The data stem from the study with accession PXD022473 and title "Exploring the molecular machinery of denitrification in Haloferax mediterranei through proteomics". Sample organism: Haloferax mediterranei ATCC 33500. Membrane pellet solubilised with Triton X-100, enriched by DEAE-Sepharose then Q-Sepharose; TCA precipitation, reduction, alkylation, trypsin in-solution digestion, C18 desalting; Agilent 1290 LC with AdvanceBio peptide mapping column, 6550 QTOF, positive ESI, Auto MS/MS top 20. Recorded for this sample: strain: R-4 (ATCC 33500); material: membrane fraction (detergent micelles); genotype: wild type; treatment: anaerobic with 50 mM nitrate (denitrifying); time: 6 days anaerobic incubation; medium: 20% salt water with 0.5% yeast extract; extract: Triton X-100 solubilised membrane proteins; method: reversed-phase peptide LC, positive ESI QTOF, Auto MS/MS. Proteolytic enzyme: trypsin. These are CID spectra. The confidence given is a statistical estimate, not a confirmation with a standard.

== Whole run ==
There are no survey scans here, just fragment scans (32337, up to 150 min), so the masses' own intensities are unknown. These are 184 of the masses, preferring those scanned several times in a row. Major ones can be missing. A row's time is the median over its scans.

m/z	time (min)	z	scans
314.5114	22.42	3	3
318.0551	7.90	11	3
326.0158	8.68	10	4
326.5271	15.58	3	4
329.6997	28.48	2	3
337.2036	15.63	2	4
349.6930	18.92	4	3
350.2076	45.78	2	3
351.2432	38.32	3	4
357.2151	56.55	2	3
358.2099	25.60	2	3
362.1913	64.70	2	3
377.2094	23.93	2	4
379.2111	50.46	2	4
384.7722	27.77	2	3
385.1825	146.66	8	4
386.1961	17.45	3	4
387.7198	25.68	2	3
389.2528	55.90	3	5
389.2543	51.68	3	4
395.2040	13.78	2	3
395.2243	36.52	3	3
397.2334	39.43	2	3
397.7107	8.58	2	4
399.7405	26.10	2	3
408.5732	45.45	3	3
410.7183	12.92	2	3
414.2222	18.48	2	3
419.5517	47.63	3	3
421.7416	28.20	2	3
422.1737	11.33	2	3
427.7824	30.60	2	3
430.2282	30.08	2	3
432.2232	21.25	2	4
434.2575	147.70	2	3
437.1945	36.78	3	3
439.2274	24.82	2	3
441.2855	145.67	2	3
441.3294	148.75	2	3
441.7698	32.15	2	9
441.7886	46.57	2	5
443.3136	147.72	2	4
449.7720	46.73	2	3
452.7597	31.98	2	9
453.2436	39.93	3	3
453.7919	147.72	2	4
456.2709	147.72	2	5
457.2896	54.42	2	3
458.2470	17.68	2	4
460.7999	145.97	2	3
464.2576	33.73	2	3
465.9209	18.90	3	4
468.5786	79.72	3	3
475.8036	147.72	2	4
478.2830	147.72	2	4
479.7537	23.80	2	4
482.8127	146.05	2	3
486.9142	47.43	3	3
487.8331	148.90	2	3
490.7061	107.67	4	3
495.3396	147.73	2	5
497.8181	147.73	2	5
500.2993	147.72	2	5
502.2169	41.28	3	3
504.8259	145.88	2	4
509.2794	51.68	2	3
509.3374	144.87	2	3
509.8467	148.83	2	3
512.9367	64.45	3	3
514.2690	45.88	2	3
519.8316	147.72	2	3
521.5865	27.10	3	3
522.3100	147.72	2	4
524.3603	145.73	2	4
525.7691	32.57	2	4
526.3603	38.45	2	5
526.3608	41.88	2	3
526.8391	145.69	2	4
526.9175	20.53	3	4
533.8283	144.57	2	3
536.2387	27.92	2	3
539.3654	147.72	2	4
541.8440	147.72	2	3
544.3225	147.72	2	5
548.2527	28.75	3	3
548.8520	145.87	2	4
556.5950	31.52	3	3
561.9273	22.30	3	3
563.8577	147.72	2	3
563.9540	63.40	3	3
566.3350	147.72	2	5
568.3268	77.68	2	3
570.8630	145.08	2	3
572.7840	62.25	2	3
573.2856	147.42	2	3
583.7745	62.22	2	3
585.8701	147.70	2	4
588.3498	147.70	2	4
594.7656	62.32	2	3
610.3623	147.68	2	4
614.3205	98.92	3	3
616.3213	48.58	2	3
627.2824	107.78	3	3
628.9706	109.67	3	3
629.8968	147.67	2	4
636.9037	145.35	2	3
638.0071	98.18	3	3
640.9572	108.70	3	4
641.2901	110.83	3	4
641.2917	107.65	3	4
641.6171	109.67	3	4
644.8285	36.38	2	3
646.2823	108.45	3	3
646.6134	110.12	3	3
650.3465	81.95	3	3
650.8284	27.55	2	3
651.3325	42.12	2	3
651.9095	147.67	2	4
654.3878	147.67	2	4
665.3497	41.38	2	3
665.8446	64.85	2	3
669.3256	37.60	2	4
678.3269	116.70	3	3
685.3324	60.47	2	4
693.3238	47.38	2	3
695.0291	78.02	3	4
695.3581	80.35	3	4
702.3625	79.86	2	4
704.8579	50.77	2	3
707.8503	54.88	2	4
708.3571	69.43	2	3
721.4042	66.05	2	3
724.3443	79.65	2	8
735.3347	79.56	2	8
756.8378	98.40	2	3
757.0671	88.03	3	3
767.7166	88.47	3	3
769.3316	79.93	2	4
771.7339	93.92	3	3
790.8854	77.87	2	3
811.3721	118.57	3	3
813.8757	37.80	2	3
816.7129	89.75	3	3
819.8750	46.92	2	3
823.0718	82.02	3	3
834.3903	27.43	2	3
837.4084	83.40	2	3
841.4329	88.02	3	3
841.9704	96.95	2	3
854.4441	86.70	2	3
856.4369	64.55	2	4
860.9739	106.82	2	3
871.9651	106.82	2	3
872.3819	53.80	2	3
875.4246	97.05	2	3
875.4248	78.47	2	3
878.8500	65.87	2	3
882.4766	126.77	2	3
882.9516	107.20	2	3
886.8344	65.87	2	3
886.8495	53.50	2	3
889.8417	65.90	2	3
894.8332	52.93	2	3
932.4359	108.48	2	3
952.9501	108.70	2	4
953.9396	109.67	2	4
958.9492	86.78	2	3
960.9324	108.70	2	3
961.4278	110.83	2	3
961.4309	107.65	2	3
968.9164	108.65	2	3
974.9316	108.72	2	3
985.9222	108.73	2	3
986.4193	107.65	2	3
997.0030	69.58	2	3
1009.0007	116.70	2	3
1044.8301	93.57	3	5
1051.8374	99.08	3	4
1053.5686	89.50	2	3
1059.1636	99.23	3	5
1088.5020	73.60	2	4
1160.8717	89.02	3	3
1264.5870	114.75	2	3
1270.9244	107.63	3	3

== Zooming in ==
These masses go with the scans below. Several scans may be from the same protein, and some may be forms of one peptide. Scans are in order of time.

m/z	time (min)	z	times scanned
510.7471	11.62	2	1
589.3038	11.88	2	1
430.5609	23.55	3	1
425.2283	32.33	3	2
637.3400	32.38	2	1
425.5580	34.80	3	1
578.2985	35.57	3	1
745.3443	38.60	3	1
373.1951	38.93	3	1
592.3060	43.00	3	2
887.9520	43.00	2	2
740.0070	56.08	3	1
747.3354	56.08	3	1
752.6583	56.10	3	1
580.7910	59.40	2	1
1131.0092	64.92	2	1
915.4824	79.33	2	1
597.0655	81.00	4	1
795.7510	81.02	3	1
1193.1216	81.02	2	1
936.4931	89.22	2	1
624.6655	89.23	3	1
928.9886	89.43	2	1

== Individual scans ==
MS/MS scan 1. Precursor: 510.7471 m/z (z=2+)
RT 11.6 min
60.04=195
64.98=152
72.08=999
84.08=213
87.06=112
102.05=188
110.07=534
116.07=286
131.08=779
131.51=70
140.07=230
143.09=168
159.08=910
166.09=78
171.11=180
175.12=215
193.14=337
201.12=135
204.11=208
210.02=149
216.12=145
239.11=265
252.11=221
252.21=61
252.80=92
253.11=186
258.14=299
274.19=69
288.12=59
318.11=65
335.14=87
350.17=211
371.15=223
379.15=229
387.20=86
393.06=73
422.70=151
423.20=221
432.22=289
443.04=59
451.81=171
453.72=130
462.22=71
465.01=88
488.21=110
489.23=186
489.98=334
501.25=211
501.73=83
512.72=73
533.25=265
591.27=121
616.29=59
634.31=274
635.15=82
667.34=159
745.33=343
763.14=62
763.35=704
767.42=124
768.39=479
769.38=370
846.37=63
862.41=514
Best candidate: SAVETAEGEK (prob. 0.99)
Source protein: Phosphoesterase (hflC, I3R2N0)
Fragment ions: 60.04: a1, 72.08: imm(V), 102.05: imm(E), 131.08: a2, 159.08: b2, 171.11: internal-AV, 258.14: b3, 422.70: y8-H2O^2+, 462.22: y4, 533.25: y5, 616.29: y6-H2O, 634.31: y6, 745.33: b8, 763.35: y7, 862.41: y8

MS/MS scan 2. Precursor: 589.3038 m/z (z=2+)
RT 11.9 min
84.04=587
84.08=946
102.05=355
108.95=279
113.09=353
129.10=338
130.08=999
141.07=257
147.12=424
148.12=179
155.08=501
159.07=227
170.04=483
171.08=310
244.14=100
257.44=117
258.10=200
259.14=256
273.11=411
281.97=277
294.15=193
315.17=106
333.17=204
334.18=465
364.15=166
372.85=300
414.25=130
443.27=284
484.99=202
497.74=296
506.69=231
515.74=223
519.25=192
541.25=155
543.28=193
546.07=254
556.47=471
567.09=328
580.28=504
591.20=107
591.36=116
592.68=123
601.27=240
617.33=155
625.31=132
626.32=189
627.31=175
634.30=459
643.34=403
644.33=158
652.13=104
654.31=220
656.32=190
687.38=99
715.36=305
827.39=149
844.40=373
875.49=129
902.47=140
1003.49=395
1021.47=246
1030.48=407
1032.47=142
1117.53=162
Best candidate: RSAVETAEGEK with an M+1 precursor (prob. 0.90)
Source protein: Phosphoesterase (hflC, I3R2N0)
Fragment ions: 84.04: imm(E-H2O), 84.08: imm(K-NH3), 102.05: imm(E), 129.10: y1-H2O, 130.08: y1-NH3, 244.14: b2, 315.17: y3-H2O, 333.17: y3, 414.25: b4, 515.74: b10^2+, 543.28: b5, 580.28: parent-NH3^2+, 626.32: b6-H2O, 627.31: b6-NH3, 634.30: y6, 644.33: b6, 715.36: b7, 827.39: b8-NH3, 844.40: b8, 1030.48: b10

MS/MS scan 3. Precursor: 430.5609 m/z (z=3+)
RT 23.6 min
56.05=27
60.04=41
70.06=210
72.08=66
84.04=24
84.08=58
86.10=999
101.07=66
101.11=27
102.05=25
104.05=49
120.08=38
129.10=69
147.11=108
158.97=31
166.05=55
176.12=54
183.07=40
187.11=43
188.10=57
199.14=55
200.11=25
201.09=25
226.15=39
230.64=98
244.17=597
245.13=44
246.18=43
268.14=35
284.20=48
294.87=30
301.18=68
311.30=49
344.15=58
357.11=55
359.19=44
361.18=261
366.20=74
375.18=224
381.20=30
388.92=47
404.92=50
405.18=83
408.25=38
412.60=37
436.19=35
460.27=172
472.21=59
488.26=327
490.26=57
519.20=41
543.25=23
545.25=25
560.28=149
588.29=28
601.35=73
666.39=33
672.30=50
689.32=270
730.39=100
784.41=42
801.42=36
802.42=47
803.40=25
Best candidate: RAM(ox)ILEAQGER (prob. 0.99)
Source protein: Phosphoesterase (hflC, I3R2N0)
Fragment ions: 86.10: imm(L/I), 101.07: imm(Q), 104.05: imm(M), 183.07: internal-EA-H2O, 201.09: internal-EA, 245.13: y4^2+, 301.18: b5^2+, 344.15: y3-NH3, 361.18: y3, 375.18: b3, 472.21: y4-NH3, 488.26: b4, 543.25: y5-NH3, 560.28: y5, 601.35: b5, 666.39: b6-CH4SO, 672.30: y6-NH3, 689.32: y6, 730.39: b6, 801.42: b7

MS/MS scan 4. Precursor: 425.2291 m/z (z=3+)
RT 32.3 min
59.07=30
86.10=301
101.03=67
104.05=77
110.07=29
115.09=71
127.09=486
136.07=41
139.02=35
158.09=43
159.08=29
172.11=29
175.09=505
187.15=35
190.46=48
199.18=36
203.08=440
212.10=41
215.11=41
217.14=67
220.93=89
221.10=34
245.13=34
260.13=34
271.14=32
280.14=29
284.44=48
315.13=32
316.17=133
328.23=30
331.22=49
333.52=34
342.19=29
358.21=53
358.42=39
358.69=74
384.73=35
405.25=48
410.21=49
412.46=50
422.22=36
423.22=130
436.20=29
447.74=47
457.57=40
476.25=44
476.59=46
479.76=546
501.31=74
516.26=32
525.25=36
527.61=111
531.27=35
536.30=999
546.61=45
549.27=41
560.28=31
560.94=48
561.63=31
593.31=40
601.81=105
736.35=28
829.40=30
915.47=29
Best candidate: AMILEAQGERR (prob. 0.99)
Source protein: Phosphoesterase (hflC, I3R2N0)
Fragment ions: 86.10: imm(L/I), 104.05: imm(M), 158.09: y1-NH3, 175.09: a2, 203.08: b2, 316.17: b3, 331.22: y2, 358.69: y6^2+, 423.22: y7^2+, 479.76: y8^2+, 536.30: y9^2+, 593.31: y10-NH3^2+, 601.81: y10^2+

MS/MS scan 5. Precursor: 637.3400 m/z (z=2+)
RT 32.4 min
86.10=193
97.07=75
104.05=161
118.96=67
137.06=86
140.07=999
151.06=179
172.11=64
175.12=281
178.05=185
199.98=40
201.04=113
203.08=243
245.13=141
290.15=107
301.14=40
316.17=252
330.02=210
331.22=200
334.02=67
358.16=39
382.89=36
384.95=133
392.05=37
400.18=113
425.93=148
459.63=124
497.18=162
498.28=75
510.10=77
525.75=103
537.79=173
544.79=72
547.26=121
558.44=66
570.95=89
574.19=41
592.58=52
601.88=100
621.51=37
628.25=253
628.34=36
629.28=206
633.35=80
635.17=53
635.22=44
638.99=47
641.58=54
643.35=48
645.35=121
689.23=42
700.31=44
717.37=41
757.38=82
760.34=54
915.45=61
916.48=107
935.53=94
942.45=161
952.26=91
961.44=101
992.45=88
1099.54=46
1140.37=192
Same neutral mass as scan 4, at another charge and at about the same time. Shared peaks include scan 4's b2, b3 and y2.
Best candidate: AMILEAQGERR (prob. 0.99)
Source protein: Phosphoesterase (hflC, I3R2N0)
Fragment ions: 86.10: imm(L/I), 104.05: imm(M), 175.12: y1, 203.08: b2, 316.17: b3, 331.22: y2, 645.35: y5, 757.38: b7, 1099.54: b10

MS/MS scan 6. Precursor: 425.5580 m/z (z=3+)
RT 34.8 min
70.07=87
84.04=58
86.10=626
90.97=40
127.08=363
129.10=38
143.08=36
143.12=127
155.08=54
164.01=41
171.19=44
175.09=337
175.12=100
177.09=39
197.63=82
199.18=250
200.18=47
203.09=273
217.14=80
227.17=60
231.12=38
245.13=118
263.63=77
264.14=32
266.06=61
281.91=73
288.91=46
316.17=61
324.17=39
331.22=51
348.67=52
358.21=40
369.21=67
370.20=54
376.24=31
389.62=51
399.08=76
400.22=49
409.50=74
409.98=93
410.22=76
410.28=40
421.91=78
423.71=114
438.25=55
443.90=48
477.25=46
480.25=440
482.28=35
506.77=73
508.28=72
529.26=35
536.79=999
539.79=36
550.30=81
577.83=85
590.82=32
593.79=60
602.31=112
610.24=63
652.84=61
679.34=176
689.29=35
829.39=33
Against scan 4, the neutral mass is about 0.99 Da heavier. The peaks in common include that scan's b2, b3 and y2. Moved by the same mass, divided by the ion's charge: that scan's y7^2+ to 423.71, y8^2+ to 480.25, y9^2+ to 536.79, y10^2+ to 602.31.
Best candidate: AMILEAQ(deam)GERR (prob. 0.90)
Source protein: Phosphoesterase (hflC, I3R2N0)
Fragment ions: 84.04: imm(E-H2O), 86.10: imm(L/I), 175.09: a2, 175.12: y1, 199.18: internal-IL-CO, 203.09: b2, 217.14: internal-MI-CO, 227.17: internal-IL, 245.13: internal-MI, 316.17: b3, 331.22: y2, 423.71: y7^2+, 480.25: y8^2+, 536.79: y9^2+, 593.79: y10-NH3^2+, 602.31: y10^2+, 829.39: y7-NH3

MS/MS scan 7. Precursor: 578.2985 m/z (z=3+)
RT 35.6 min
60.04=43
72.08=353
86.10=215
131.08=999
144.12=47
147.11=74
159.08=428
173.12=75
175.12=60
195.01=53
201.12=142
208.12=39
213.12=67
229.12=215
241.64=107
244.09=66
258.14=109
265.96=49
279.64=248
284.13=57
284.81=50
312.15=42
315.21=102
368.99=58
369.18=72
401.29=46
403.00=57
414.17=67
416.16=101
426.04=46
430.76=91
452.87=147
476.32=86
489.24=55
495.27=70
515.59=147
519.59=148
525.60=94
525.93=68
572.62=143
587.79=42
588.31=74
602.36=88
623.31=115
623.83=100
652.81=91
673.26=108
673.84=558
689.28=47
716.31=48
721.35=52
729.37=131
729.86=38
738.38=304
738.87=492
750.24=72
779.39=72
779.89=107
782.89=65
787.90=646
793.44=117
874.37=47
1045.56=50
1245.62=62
Relative to scan 1, this peptide measures about 712.39 Da heavier. The peaks in common include that scan's b2 and b3. Shifted by that mass: scan 1's y5 to 1245.62 (y11 here).
Best candidate: SAVETAEGEKQ(deam)SNIIR (prob. 0.90); or SAVETAEGEKQSN(deam)IIR (prob. 0.05)
The site of the modification is ambiguous.
Source protein: Phosphoesterase (hflC, I3R2N0)
Fragment ions, taking the likeliest candidate: 60.04: a1, 72.08: imm(V), 86.10: imm(L/I), 131.08: a2, 159.08: b2, 175.12: y1, 201.12: internal-VE-CO, 229.12: internal-VE, 258.14: b3, 369.18: b4-H2O, 401.29: y3, 525.60: y14^3+, 572.62: parent-NH3^3+, 587.79: y10^2+, 602.36: y5, 623.31: y11^2+, 673.84: y12^2+, 729.37: y13-H2O^2+, 729.86: y13-NH3^2+, 738.38: y13^2+, 779.39: y14-NH3^2+, 779.89: b15^2+, 787.90: y14^2+, 874.37: b9, 1045.56: y9, 1245.62: y11

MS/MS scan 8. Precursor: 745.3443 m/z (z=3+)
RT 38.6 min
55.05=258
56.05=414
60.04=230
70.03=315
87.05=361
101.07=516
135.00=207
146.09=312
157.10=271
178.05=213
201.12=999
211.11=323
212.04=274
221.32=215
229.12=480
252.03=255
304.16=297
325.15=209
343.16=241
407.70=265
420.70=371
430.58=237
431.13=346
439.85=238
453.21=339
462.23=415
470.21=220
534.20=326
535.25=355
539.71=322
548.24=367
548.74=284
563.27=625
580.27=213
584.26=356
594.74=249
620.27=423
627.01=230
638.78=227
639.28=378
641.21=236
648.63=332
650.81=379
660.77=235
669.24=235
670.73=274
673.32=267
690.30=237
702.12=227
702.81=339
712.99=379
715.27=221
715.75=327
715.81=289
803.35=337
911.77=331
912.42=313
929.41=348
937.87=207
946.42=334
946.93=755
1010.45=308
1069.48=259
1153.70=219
Best candidate: EVNPSADVQQAM(ox)EQQTSAER (prob. 0.90)
Source protein: Phosphoesterase (hflC, I3R2N0)
Fragment ions: 60.04: imm(S), 87.05: imm(N), 101.07: imm(Q), 201.12: a2, 211.11: b2-H2O, 229.12: b2, 304.16: y2, 325.15: b3-H2O, 343.16: b3, 462.23: y4, 548.24: y9^2+, 563.27: y5, 580.27: b6-H2O, 638.78: y11-H2O^2+, 639.28: y11-NH3^2+, 673.32: y6-H2O, 702.81: y12-H2O^2+, 946.42: y17^2+

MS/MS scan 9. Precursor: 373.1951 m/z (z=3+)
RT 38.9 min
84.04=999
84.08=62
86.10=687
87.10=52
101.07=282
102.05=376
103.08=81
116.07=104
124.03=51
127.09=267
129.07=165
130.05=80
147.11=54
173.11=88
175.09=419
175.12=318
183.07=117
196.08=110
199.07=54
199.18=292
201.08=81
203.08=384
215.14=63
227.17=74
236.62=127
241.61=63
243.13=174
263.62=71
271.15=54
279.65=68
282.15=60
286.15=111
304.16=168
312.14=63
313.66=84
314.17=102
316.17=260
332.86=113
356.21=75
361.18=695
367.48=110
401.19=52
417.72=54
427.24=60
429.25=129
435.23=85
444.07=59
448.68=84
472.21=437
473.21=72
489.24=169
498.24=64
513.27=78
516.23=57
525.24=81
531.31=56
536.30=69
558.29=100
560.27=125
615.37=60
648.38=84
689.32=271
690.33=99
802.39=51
Compared with scan 5, the neutral mass is about 156.10 Da lighter. The peaks in common include scan 5's b2, b3 and y1. Shifted by that mass: that scan's y5 to 489.24 (y4 here).
Best candidate: AMILEAQGER (prob. 0.99)
Source protein: Phosphoesterase (hflC, I3R2N0)
Fragment ions: 84.04: imm(E-H2O), 86.10: imm(L/I), 101.07: imm(Q), 102.05: imm(E), 175.09: a2, 175.12: y1, 199.18: internal-IL-CO, 201.08: internal-EA, 203.08: b2, 227.17: internal-IL, 243.13: internal-LE, 286.15: y2-H2O, 304.16: y2, 314.17: internal-LEA, 316.17: b3, 361.18: y3, 429.25: b4, 472.21: y4-NH3, 489.24: y4, 558.29: b5, 560.27: y5, 689.32: y6, 802.39: y7

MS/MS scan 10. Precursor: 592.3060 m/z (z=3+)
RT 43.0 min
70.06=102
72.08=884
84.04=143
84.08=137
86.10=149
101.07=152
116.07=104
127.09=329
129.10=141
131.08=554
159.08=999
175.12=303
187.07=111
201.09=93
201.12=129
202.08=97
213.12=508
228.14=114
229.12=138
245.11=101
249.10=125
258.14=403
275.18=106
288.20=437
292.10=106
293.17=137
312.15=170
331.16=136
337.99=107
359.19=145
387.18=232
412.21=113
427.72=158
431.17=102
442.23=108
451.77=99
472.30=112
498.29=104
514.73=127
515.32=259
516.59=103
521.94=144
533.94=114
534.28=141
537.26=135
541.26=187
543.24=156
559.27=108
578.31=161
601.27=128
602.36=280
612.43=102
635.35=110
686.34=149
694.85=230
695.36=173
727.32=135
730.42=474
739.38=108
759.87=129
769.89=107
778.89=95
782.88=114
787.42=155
Compared with scan 7, this peptide measures about 42.02 Da heavier. Shared peaks include scan 7's b2, b3, y1 and y5.
Best candidate: SAVETAEGEK(carb)QSNIIR (prob. 0.90)
Source protein: Phosphoesterase (hflC, I3R2N0)
Fragment ions: 72.08: imm(V), 84.04: imm(E-H2O), 86.10: imm(L/I), 101.07: imm(Q), 131.08: a2, 159.08: b2, 175.12: y1, 187.07: internal-EG, 201.09: internal-AE, 202.08: internal-SN, 228.14: internal-NI, 229.12: internal-VE, 258.14: b3, 288.20: y2, 293.17: y5-NH3^2+, 514.73: b10-NH3^2+, 541.26: b6-H2O, 559.27: b6, 602.36: y5, 727.32: b8-H2O, 730.42: y6

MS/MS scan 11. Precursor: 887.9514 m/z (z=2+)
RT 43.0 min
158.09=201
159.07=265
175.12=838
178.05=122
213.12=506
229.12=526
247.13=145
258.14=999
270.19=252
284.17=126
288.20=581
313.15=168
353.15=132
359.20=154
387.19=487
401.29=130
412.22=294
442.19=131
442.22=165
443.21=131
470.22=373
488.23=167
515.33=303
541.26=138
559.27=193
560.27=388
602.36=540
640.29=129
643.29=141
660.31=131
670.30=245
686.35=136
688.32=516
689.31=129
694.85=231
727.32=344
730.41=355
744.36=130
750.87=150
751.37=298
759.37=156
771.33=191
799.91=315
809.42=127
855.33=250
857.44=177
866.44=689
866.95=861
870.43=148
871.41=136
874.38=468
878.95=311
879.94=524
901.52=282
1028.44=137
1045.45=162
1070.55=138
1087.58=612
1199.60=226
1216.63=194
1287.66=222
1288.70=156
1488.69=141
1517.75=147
Same neutral mass as scan 10, at another charge and at about the same time. Shared peaks include that scan's b3, b6, y1, y2, y5 and y6.
Best candidate: SAVETAEGEK(carb)QSNIIR (prob. 0.85)
Source protein: Phosphoesterase (hflC, I3R2N0)
Fragment ions: 175.12: y1, 229.12: internal-VE, 258.14: b3, 270.19: y2-H2O, 288.20: y2, 387.19: b4, 401.29: y3, 470.22: b5-H2O, 488.23: b5, 515.33: y4, 541.26: b6-H2O, 559.27: b6, 602.36: y5, 660.31: a7, 670.30: b7-H2O, 686.35: y12-NH3^2+, 688.32: b7, 694.85: y12^2+, 727.32: b8-H2O, 730.41: y6, 744.36: b14^2+, 750.87: y13-NH3^2+, 759.37: y13^2+, 799.91: y14-H2O^2+, 874.38: b9, 878.95: parent-H2O^2+, 901.52: y7, 1028.44: b10-NH3, 1070.55: y9-NH3, 1087.58: y9, 1199.60: y10-NH3, 1216.63: y10, 1287.66: y11, 1517.75: y13

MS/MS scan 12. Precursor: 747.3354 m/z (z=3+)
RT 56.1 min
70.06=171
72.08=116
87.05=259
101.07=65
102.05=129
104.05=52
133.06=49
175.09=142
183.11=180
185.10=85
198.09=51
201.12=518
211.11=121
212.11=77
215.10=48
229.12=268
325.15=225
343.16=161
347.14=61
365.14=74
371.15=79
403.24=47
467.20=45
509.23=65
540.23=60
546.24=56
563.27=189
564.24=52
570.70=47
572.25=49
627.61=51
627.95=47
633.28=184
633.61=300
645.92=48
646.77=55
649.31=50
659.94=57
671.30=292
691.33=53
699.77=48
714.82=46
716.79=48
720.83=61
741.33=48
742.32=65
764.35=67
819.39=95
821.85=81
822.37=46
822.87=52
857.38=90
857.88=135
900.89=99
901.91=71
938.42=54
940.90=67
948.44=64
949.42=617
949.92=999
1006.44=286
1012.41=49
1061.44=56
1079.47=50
Best candidate: none found

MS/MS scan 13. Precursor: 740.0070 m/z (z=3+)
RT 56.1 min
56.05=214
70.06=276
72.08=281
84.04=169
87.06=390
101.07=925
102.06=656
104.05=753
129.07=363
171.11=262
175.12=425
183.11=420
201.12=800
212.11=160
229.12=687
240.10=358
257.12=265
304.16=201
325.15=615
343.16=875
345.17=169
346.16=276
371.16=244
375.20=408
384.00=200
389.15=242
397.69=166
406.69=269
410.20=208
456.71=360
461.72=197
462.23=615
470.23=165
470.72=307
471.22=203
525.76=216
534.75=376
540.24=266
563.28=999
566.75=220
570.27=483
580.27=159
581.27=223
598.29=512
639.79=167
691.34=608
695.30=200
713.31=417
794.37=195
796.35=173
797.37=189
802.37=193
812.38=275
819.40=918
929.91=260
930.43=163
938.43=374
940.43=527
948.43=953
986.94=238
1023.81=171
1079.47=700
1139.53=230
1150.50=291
Relative to scan 8, this peptide measures about 16.01 Da lighter. The peaks in common include scan 8's b2, b3, y2, y4 and y5. Shifted by that mass, divided by the ion's charge: scan 8's y9^2+ to 540.24, y17^2+ to 938.43.
Best candidate: EVNPSADVQQAMEQQTSAER (prob. 0.99)
Source protein: Phosphoesterase (hflC, I3R2N0)
Fragment ions: 70.06: imm(P), 72.08: imm(V), 84.04: imm(E-H2O), 87.06: imm(N), 101.07: imm(Q), 102.06: a1, 104.05: imm(M), 175.12: y1, 201.12: a2, 229.12: b2, 257.12: internal-QQ, 304.16: y2, 325.15: b3-H2O, 343.16: b3, 371.16: internal-PSAD, 375.20: y3, 410.20: y7^2+, 462.23: y4, 470.23: internal-PSADV, 471.22: internal-DVQQ, 540.24: y9^2+, 563.28: y5, 566.75: y10-H2O^2+, 580.27: b6-H2O, 598.29: b6, 639.79: y11^2+, 691.34: y6, 695.30: b7-H2O, 713.31: b7, 794.37: b8-H2O, 802.37: y7-NH3, 812.38: b8, 819.40: y7, 929.91: y17-NH3^2+, 930.43: y8-H2O, 938.43: y17^2+, 940.43: b9, 948.43: y8, 986.94: y18-NH3^2+, 1079.47: y9, 1139.53: b11, 1150.50: y10

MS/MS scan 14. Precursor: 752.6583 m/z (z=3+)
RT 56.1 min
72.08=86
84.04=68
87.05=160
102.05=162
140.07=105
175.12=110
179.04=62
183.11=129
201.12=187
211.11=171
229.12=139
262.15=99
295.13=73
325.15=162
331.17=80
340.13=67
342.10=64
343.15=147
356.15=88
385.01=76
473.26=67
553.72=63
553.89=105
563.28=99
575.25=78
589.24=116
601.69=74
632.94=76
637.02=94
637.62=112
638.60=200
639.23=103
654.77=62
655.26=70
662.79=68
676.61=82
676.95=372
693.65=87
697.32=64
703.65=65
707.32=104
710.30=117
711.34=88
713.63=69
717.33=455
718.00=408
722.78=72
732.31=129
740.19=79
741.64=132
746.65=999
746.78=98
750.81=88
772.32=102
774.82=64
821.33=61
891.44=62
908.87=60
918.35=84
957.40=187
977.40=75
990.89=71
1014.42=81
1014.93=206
Best candidate: EVNPSADVQQAMEQQTSAER with a potassium ion in place of a proton (+37.956 Da) (unlocalised) (prob. 0.40)
Source protein: Phosphoesterase (hflC, I3R2N0), if the peptide is right
Fragment ions: 72.08: imm(V), 84.04: imm(E-H2O), 87.05: imm(N), 102.05: a1, 201.12: a2, 211.11: b2-H2O, 229.12: b2, 325.15: b3-H2O, 563.28: y5, 638.60: y17^3+, 676.61: y18^3+, 746.65: parent-H2O^3+, 821.33: y14-NH3^2+, 908.87: y16^2+, 957.40: y17^2+, 1014.42: y18^2+

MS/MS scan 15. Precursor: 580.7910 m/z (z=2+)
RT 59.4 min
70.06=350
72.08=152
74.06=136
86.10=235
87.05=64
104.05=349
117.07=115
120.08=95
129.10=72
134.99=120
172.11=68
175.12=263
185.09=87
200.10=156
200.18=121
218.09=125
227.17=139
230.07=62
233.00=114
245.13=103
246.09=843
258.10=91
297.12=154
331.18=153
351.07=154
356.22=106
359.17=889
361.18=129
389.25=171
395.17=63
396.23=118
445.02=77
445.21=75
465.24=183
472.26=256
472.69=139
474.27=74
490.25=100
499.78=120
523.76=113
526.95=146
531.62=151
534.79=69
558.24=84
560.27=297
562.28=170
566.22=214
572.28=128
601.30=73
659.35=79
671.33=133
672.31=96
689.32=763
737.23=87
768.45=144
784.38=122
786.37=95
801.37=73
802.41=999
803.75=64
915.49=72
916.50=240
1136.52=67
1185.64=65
Against scan 9, this peptide measures about 43.00 Da heavier. Recurring here: scan 9's y1, y3, y5, y6 and y7. Shifted by that mass: that scan's b2 to 246.09, b3 to 359.17, b4 to 472.26, b5 to 601.30.
Best candidate: (carb)-AMILEAQGER (prob. 0.90)
Source protein: Phosphoesterase (hflC, I3R2N0)
Fragment ions: 86.10: imm(L/I), 87.05: a1, 104.05: imm(M), 175.12: y1, 218.09: a2, 227.17: internal-IL, 245.13: internal-MI, 246.09: b2, 331.18: a3, 359.17: b3, 361.18: y3, 472.26: b4, 523.76: y9^2+, 560.27: y5, 572.28: parent-NH3^2+, 601.30: b5, 672.31: y6-NH3, 689.32: y6, 784.38: y7-H2O, 802.41: y7, 915.49: y8

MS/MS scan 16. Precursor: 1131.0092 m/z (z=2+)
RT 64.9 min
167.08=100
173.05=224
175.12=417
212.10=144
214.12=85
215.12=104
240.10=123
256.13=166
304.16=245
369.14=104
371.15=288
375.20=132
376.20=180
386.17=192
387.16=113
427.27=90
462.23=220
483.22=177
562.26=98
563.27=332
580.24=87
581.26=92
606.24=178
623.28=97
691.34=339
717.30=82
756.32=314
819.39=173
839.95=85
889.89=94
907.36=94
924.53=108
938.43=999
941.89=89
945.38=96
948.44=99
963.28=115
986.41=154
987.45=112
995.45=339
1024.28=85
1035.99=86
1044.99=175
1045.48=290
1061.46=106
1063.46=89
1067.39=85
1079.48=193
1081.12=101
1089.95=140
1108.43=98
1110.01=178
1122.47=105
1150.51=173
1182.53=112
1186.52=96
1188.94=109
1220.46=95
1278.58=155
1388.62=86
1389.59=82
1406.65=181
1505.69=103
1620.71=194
Against scan 13, this peptide measures about 43.00 Da heavier. The peaks in common include scan 13's y4, y5, y6, y7, y8, y9, y10 and y17^2+. Moved by the same mass: scan 13's b3 to 386.17, b7 to 756.32, b11 to 1182.53.
Best candidate: (carb)-EVNPSADVQQAMEQQTSAER (prob. 0.90)
Source protein: Phosphoesterase (hflC, I3R2N0)
Fragment ions: 173.05: b1, 175.12: y1, 212.10: internal-NP, 214.12: internal-VN, 256.13: internal-PSA, 304.16: y2, 369.14: b3-NH3, 371.15: internal-PSAD, 375.20: y3, 386.17: b3, 462.23: y4, 483.22: b4, 563.27: y5, 623.28: b6-H2O, 691.34: y6, 756.32: b7, 819.39: y7, 889.89: y16^2+, 938.43: y17^2+, 948.44: y8, 995.45: y18^2+, 1035.99: y19-H2O^2+, 1044.99: y19^2+, 1061.46: y9-H2O, 1079.48: y9, 1150.51: y10, 1182.53: b11, 1278.58: y11, 1388.62: y12-H2O, 1389.59: y12-NH3, 1406.65: y12, 1505.69: y13, 1620.71: y14

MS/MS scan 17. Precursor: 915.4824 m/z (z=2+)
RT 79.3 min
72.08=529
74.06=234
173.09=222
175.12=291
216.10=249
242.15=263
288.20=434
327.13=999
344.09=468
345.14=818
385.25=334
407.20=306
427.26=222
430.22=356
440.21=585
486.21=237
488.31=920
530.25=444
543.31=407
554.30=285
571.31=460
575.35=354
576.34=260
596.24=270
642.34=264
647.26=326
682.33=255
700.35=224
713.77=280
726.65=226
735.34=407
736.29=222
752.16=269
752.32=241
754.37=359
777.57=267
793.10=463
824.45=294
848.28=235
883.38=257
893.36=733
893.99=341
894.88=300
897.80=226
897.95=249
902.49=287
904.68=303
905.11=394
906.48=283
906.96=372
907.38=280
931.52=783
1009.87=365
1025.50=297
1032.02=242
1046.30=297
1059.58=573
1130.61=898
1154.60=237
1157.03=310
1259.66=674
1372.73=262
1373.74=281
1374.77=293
Best candidate: QSQ(deam)ILEAQGDAISTVLR (prob. 0.65); or Q(deam)SQILEAQGDAISTVLR (prob. 0.30)
The site of the modification is ambiguous.
Source protein: Phosphoesterase (hflC, I3R2N0)
Fragment ions, taking the likeliest candidate: 72.08: imm(V), 74.06: imm(T), 175.12: y1, 216.10: b2, 327.13: b3-H2O, 345.14: b3, 427.26: internal-ILEA, 440.21: b4-H2O, 488.31: y4, 543.31: a5, 571.31: b5, 575.35: y5, 682.33: b6-H2O, 700.35: b6, 754.37: b7-NH3, 906.48: parent-H2O^2+, 906.96: parent-NH3^2+, 931.52: y9, 1059.58: y10, 1130.61: y11, 1259.66: y12, 1372.73: y13, 1373.74: y13 isotope

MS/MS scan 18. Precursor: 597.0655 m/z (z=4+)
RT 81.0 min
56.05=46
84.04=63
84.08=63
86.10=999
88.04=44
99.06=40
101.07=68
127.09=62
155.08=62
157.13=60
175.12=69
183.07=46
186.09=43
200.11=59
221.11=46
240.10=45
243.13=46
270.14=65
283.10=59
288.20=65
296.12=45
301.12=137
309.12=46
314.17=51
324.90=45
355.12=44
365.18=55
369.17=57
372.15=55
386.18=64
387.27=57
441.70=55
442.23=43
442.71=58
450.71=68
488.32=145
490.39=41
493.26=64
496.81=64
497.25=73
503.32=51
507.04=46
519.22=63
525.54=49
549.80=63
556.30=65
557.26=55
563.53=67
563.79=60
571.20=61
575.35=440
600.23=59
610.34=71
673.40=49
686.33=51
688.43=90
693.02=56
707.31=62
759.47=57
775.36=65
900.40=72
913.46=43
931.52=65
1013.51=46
Best candidate: AQGEK(carb)QSQILEAQGDAISTVLR (prob. 0.75); or (carb)-AQGEKQSQILEAQGDAISTVLR (prob. 0.10)
The site of the modification is ambiguous.
Source protein: Phosphoesterase (hflC, I3R2N0), if the peptide is right
Fragment ions, taking the likeliest candidate: 86.10: imm(L/I), 88.04: imm(D), 101.07: imm(Q), 175.12: y1, 183.07: b2-NH3, 186.09: internal-QG, 200.11: b2, 240.10: b3-NH3, 288.20: y2, 301.12: internal-QGD, 372.15: internal-AQGD, 387.27: y3, 442.23: internal-LEAQ, 450.71: b8^2+, 488.32: y4, 557.26: b5, 563.79: b10^2+, 575.35: y5, 688.43: y6, 759.47: y7, 900.40: b8, 931.52: y9, 1013.51: b9

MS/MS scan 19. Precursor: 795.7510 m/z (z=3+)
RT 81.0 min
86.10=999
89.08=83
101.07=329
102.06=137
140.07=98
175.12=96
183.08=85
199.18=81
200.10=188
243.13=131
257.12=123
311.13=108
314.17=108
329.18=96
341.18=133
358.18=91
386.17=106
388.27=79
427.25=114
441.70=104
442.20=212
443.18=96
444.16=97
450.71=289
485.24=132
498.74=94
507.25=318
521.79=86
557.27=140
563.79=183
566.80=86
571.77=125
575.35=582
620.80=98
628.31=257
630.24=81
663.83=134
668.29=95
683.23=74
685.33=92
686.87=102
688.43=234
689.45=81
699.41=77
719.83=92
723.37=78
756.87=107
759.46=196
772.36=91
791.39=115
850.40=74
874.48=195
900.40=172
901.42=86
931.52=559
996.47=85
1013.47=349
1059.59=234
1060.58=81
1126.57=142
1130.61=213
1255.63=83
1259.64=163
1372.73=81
Best candidate: AQGEK(carb)QSQILEAQGDAISTVLR (prob. 0.65)
Source protein: Phosphoesterase (hflC, I3R2N0), if the peptide is right
Fragment ions: 86.10: imm(L/I), 101.07: imm(Q), 175.12: y1, 183.08: b2-NH3, 200.10: b2, 243.13: internal-LE, 257.12: b3, 386.17: b4, 427.25: internal-ILEA, 441.70: b8-H2O^2+, 442.20: b8-NH3^2+, 450.71: b8^2+, 498.74: b9-NH3^2+, 507.25: b9^2+, 557.27: b5, 563.79: b10^2+, 575.35: y5, 628.31: b11^2+, 663.83: b12^2+, 668.29: b6-NH3, 685.33: b6, 686.87: y13^2+, 688.43: y6, 759.46: y7, 772.36: b7, 874.48: y8, 900.40: b8, 931.52: y9, 996.47: b9-NH3, 1013.47: b9, 1059.59: y10, 1126.57: b10, 1130.61: y11, 1255.63: b11, 1259.64: y12, 1372.73: y13

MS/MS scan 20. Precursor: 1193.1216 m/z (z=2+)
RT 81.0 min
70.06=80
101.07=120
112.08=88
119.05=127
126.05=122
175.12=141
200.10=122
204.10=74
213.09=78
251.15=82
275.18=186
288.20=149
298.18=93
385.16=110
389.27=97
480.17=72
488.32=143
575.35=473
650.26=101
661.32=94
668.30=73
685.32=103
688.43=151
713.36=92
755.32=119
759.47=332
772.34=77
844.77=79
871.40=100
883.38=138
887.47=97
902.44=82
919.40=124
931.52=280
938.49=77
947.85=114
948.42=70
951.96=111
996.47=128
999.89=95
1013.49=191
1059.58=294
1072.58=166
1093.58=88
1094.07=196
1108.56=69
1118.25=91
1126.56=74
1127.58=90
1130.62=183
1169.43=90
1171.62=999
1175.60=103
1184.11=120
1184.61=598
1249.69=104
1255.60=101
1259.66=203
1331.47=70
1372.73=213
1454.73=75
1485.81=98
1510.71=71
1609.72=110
Best candidate: AQGEK(carb)QSQILEAQGDAISTVLR (prob. 0.65); or (carb)-AQGEKQSQILEAQGDAISTVLR (prob. 0.10)
The site of the modification is ambiguous.
Source protein: Phosphoesterase (hflC, I3R2N0), if the peptide is right
Fragment ions, taking the likeliest candidate: 175.12: y1, 200.10: b2, 288.20: y2, 488.32: y4, 575.35: y5, 668.30: b6-NH3, 685.32: b6, 688.43: y6, 759.47: y7, 772.34: b7, 883.38: b8-NH3, 931.52: y9, 996.47: b9-NH3, 1013.49: b9, 1059.58: y10, 1093.58: y20^2+, 1094.07: y20^2+ isotope, 1108.56: b10-H2O, 1126.56: b10, 1130.62: y11, 1184.11: parent-H2O^2+, 1184.61: parent-NH3^2+, 1259.66: y12, 1372.73: y13, 1454.73: b13, 1485.81: y14, 1609.72: b15-NH3

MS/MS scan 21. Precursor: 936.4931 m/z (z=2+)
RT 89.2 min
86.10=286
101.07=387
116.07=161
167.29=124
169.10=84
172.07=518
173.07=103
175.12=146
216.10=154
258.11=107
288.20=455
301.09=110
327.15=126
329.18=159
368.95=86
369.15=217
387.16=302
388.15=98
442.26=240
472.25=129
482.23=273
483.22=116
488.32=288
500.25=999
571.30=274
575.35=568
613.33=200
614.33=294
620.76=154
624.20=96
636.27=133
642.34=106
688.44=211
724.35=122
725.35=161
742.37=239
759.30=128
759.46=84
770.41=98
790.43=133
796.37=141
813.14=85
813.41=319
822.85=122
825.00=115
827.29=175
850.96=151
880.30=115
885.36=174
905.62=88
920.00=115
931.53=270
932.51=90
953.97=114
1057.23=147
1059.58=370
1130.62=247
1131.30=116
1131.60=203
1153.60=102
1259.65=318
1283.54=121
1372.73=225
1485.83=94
Best candidate: (carb)-QSQILEAQGDAISTVLR (prob. 0.90)
Source protein: Phosphoesterase (hflC, I3R2N0)
Fragment ions: 86.10: imm(L/I), 101.07: imm(Q), 172.07: b1, 175.12: y1, 216.10: internal-SQ, 288.20: y2, 329.18: internal-SQI, 369.15: b3-H2O, 387.16: b3, 442.26: internal-SQIL, 472.25: a4, 482.23: b4-H2O, 483.22: b4-NH3, 488.32: y4, 500.25: b4, 575.35: y5, 613.33: b5, 688.44: y6, 724.35: b6-H2O, 725.35: b6-NH3, 742.37: b6, 759.46: y7, 796.37: b7-NH3, 813.41: b7, 850.96: y16^2+, 931.53: y9, 1059.58: y10, 1130.62: y11, 1259.65: y12, 1372.73: y13, 1485.83: y14

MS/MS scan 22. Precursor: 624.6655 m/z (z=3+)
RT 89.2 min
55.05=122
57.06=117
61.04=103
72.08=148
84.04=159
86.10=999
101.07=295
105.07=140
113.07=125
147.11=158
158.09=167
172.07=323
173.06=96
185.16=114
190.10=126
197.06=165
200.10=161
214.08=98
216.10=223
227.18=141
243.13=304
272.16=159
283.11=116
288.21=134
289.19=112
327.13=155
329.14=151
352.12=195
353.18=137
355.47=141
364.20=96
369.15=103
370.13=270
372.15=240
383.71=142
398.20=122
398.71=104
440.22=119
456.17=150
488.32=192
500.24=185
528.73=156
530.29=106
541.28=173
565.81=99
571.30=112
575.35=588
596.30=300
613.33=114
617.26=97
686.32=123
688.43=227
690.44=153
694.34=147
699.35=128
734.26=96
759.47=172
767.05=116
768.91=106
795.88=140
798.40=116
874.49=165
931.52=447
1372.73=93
The same neutral mass as scan 21, at another charge and at about the same time. Shared peaks include scan 21's b5, y2, y4, y5, y6, y7, y9 and y13.
Best candidate: (carb)-QSQILEAQGDAISTVLR (prob. 0.85)
Source protein: Phosphoesterase (hflC, I3R2N0)
Fragment ions: 72.08: imm(V), 84.04: imm(E-H2O), 86.10: imm(L/I), 101.07: imm(Q), 172.07: b1, 200.10: internal-AQ, 216.10: internal-SQ, 227.18: internal-IL, 243.13: internal-LE, 288.21: y2, 329.14: internal-EAQ, 369.15: b3-H2O, 370.13: b3-NH3, 372.15: internal-AQGD, 488.32: y4, 500.24: b4, 530.29: y10^2+, 565.81: y11^2+, 575.35: y5, 596.30: b5-NH3, 613.33: b5, 688.43: y6, 759.47: y7, 874.49: y8, 931.52: y9, 1372.73: y13

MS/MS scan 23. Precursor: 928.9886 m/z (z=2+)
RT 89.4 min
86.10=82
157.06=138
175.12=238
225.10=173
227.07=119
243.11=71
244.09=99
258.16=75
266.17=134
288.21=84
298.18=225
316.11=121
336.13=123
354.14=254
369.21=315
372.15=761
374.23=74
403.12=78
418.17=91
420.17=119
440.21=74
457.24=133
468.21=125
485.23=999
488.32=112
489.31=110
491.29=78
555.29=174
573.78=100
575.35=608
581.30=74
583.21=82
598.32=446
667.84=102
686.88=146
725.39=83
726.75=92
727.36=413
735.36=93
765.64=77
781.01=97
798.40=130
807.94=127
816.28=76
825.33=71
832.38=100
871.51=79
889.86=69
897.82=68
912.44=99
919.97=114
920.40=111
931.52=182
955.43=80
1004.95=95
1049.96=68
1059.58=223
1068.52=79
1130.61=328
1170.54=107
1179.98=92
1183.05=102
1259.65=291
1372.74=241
Compared with scan 21, the neutral mass is about 15.01 Da lighter. Shared peaks include that scan's y2, y4, y5, y9, y10, y11, y12 and y13. Moved by the same mass: scan 21's b3 to 372.15, b4 to 485.23, b5 to 598.32, b6 to 727.36, b7 to 798.40.
Best candidate: (fo)-QSQILEAQGDAISTVLR (prob. 0.90)
Source protein: Phosphoesterase (hflC, I3R2N0)
Fragment ions: 86.10: imm(L/I), 175.12: y1, 227.07: b2-NH3, 244.09: b2, 288.21: y2, 354.14: b3-H2O, 372.15: b3, 468.21: b4-NH3, 485.23: b4, 488.32: y4, 575.35: y5, 581.30: b5-NH3, 598.32: b5, 686.88: y13^2+, 727.36: b6, 798.40: b7, 919.97: parent-H2O^2+, 931.52: y9, 1059.58: y10, 1130.61: y11, 1259.65: y12, 1372.74: y13

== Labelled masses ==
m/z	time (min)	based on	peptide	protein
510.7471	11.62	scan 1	SAVETAEGEK	hflC
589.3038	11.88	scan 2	RSAVETAEGEK with an M+1 precursor	hflC
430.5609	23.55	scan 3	RAM(ox)ILEAQGER	hflC
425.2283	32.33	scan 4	AMILEAQGERR	hflC
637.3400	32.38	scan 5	AMILEAQGERR	hflC
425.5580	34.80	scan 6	AMILEAQ(deam)GERR	hflC
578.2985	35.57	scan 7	SAVETAEGEKQ(deam)SNIIR (site uncertain)	hflC
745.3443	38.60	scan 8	EVNPSADVQQAM(ox)EQQTSAER	hflC
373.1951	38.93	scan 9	AMILEAQGER	hflC
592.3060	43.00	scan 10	SAVETAEGEK(carb)QSNIIR	hflC
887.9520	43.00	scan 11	SAVETAEGEK(carb)QSNIIR	hflC
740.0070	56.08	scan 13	EVNPSADVQQAMEQQTSAER	hflC
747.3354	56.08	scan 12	unassigned	-
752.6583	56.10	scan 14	EVNPSADVQQAMEQQTSAER, carrying a potassium ion in place of a proton (+37.956 Da) at an undetermined site (only a guess)	hflC, if the peptide is right
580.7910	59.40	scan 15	(carb)-AMILEAQGER	hflC
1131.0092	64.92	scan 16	(carb)-EVNPSADVQQAMEQQTSAER	hflC
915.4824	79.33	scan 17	QSQ(deam)ILEAQGDAISTVLR (site uncertain)	hflC
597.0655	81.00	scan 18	AQGEK(carb)QSQILEAQGDAISTVLR (uncertain)	hflC, if the peptide is right
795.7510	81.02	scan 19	AQGEK(carb)QSQILEAQGDAISTVLR (uncertain)	hflC, if the peptide is right
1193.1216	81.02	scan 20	AQGEK(carb)QSQILEAQGDAISTVLR (uncertain)	hflC, if the peptide is right
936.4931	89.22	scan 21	(carb)-QSQILEAQGDAISTVLR	hflC
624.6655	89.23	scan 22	(carb)-QSQILEAQGDAISTVLR	hflC
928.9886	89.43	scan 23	(fo)-QSQILEAQGDAISTVLR	hflC

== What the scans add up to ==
- Scans 1, 2, 3, 4, 5, 6, 7, 8, 9, 10, 11, 13, 15, 16, 17, 21, 22 and 23: 8 peptides of Phosphoesterase (hflC, I3R2N0). These scans cover residues 173-192, 195-222 and 228-244 of its 426 residues. Scans 14, 18, 19 and 20 may belong here too.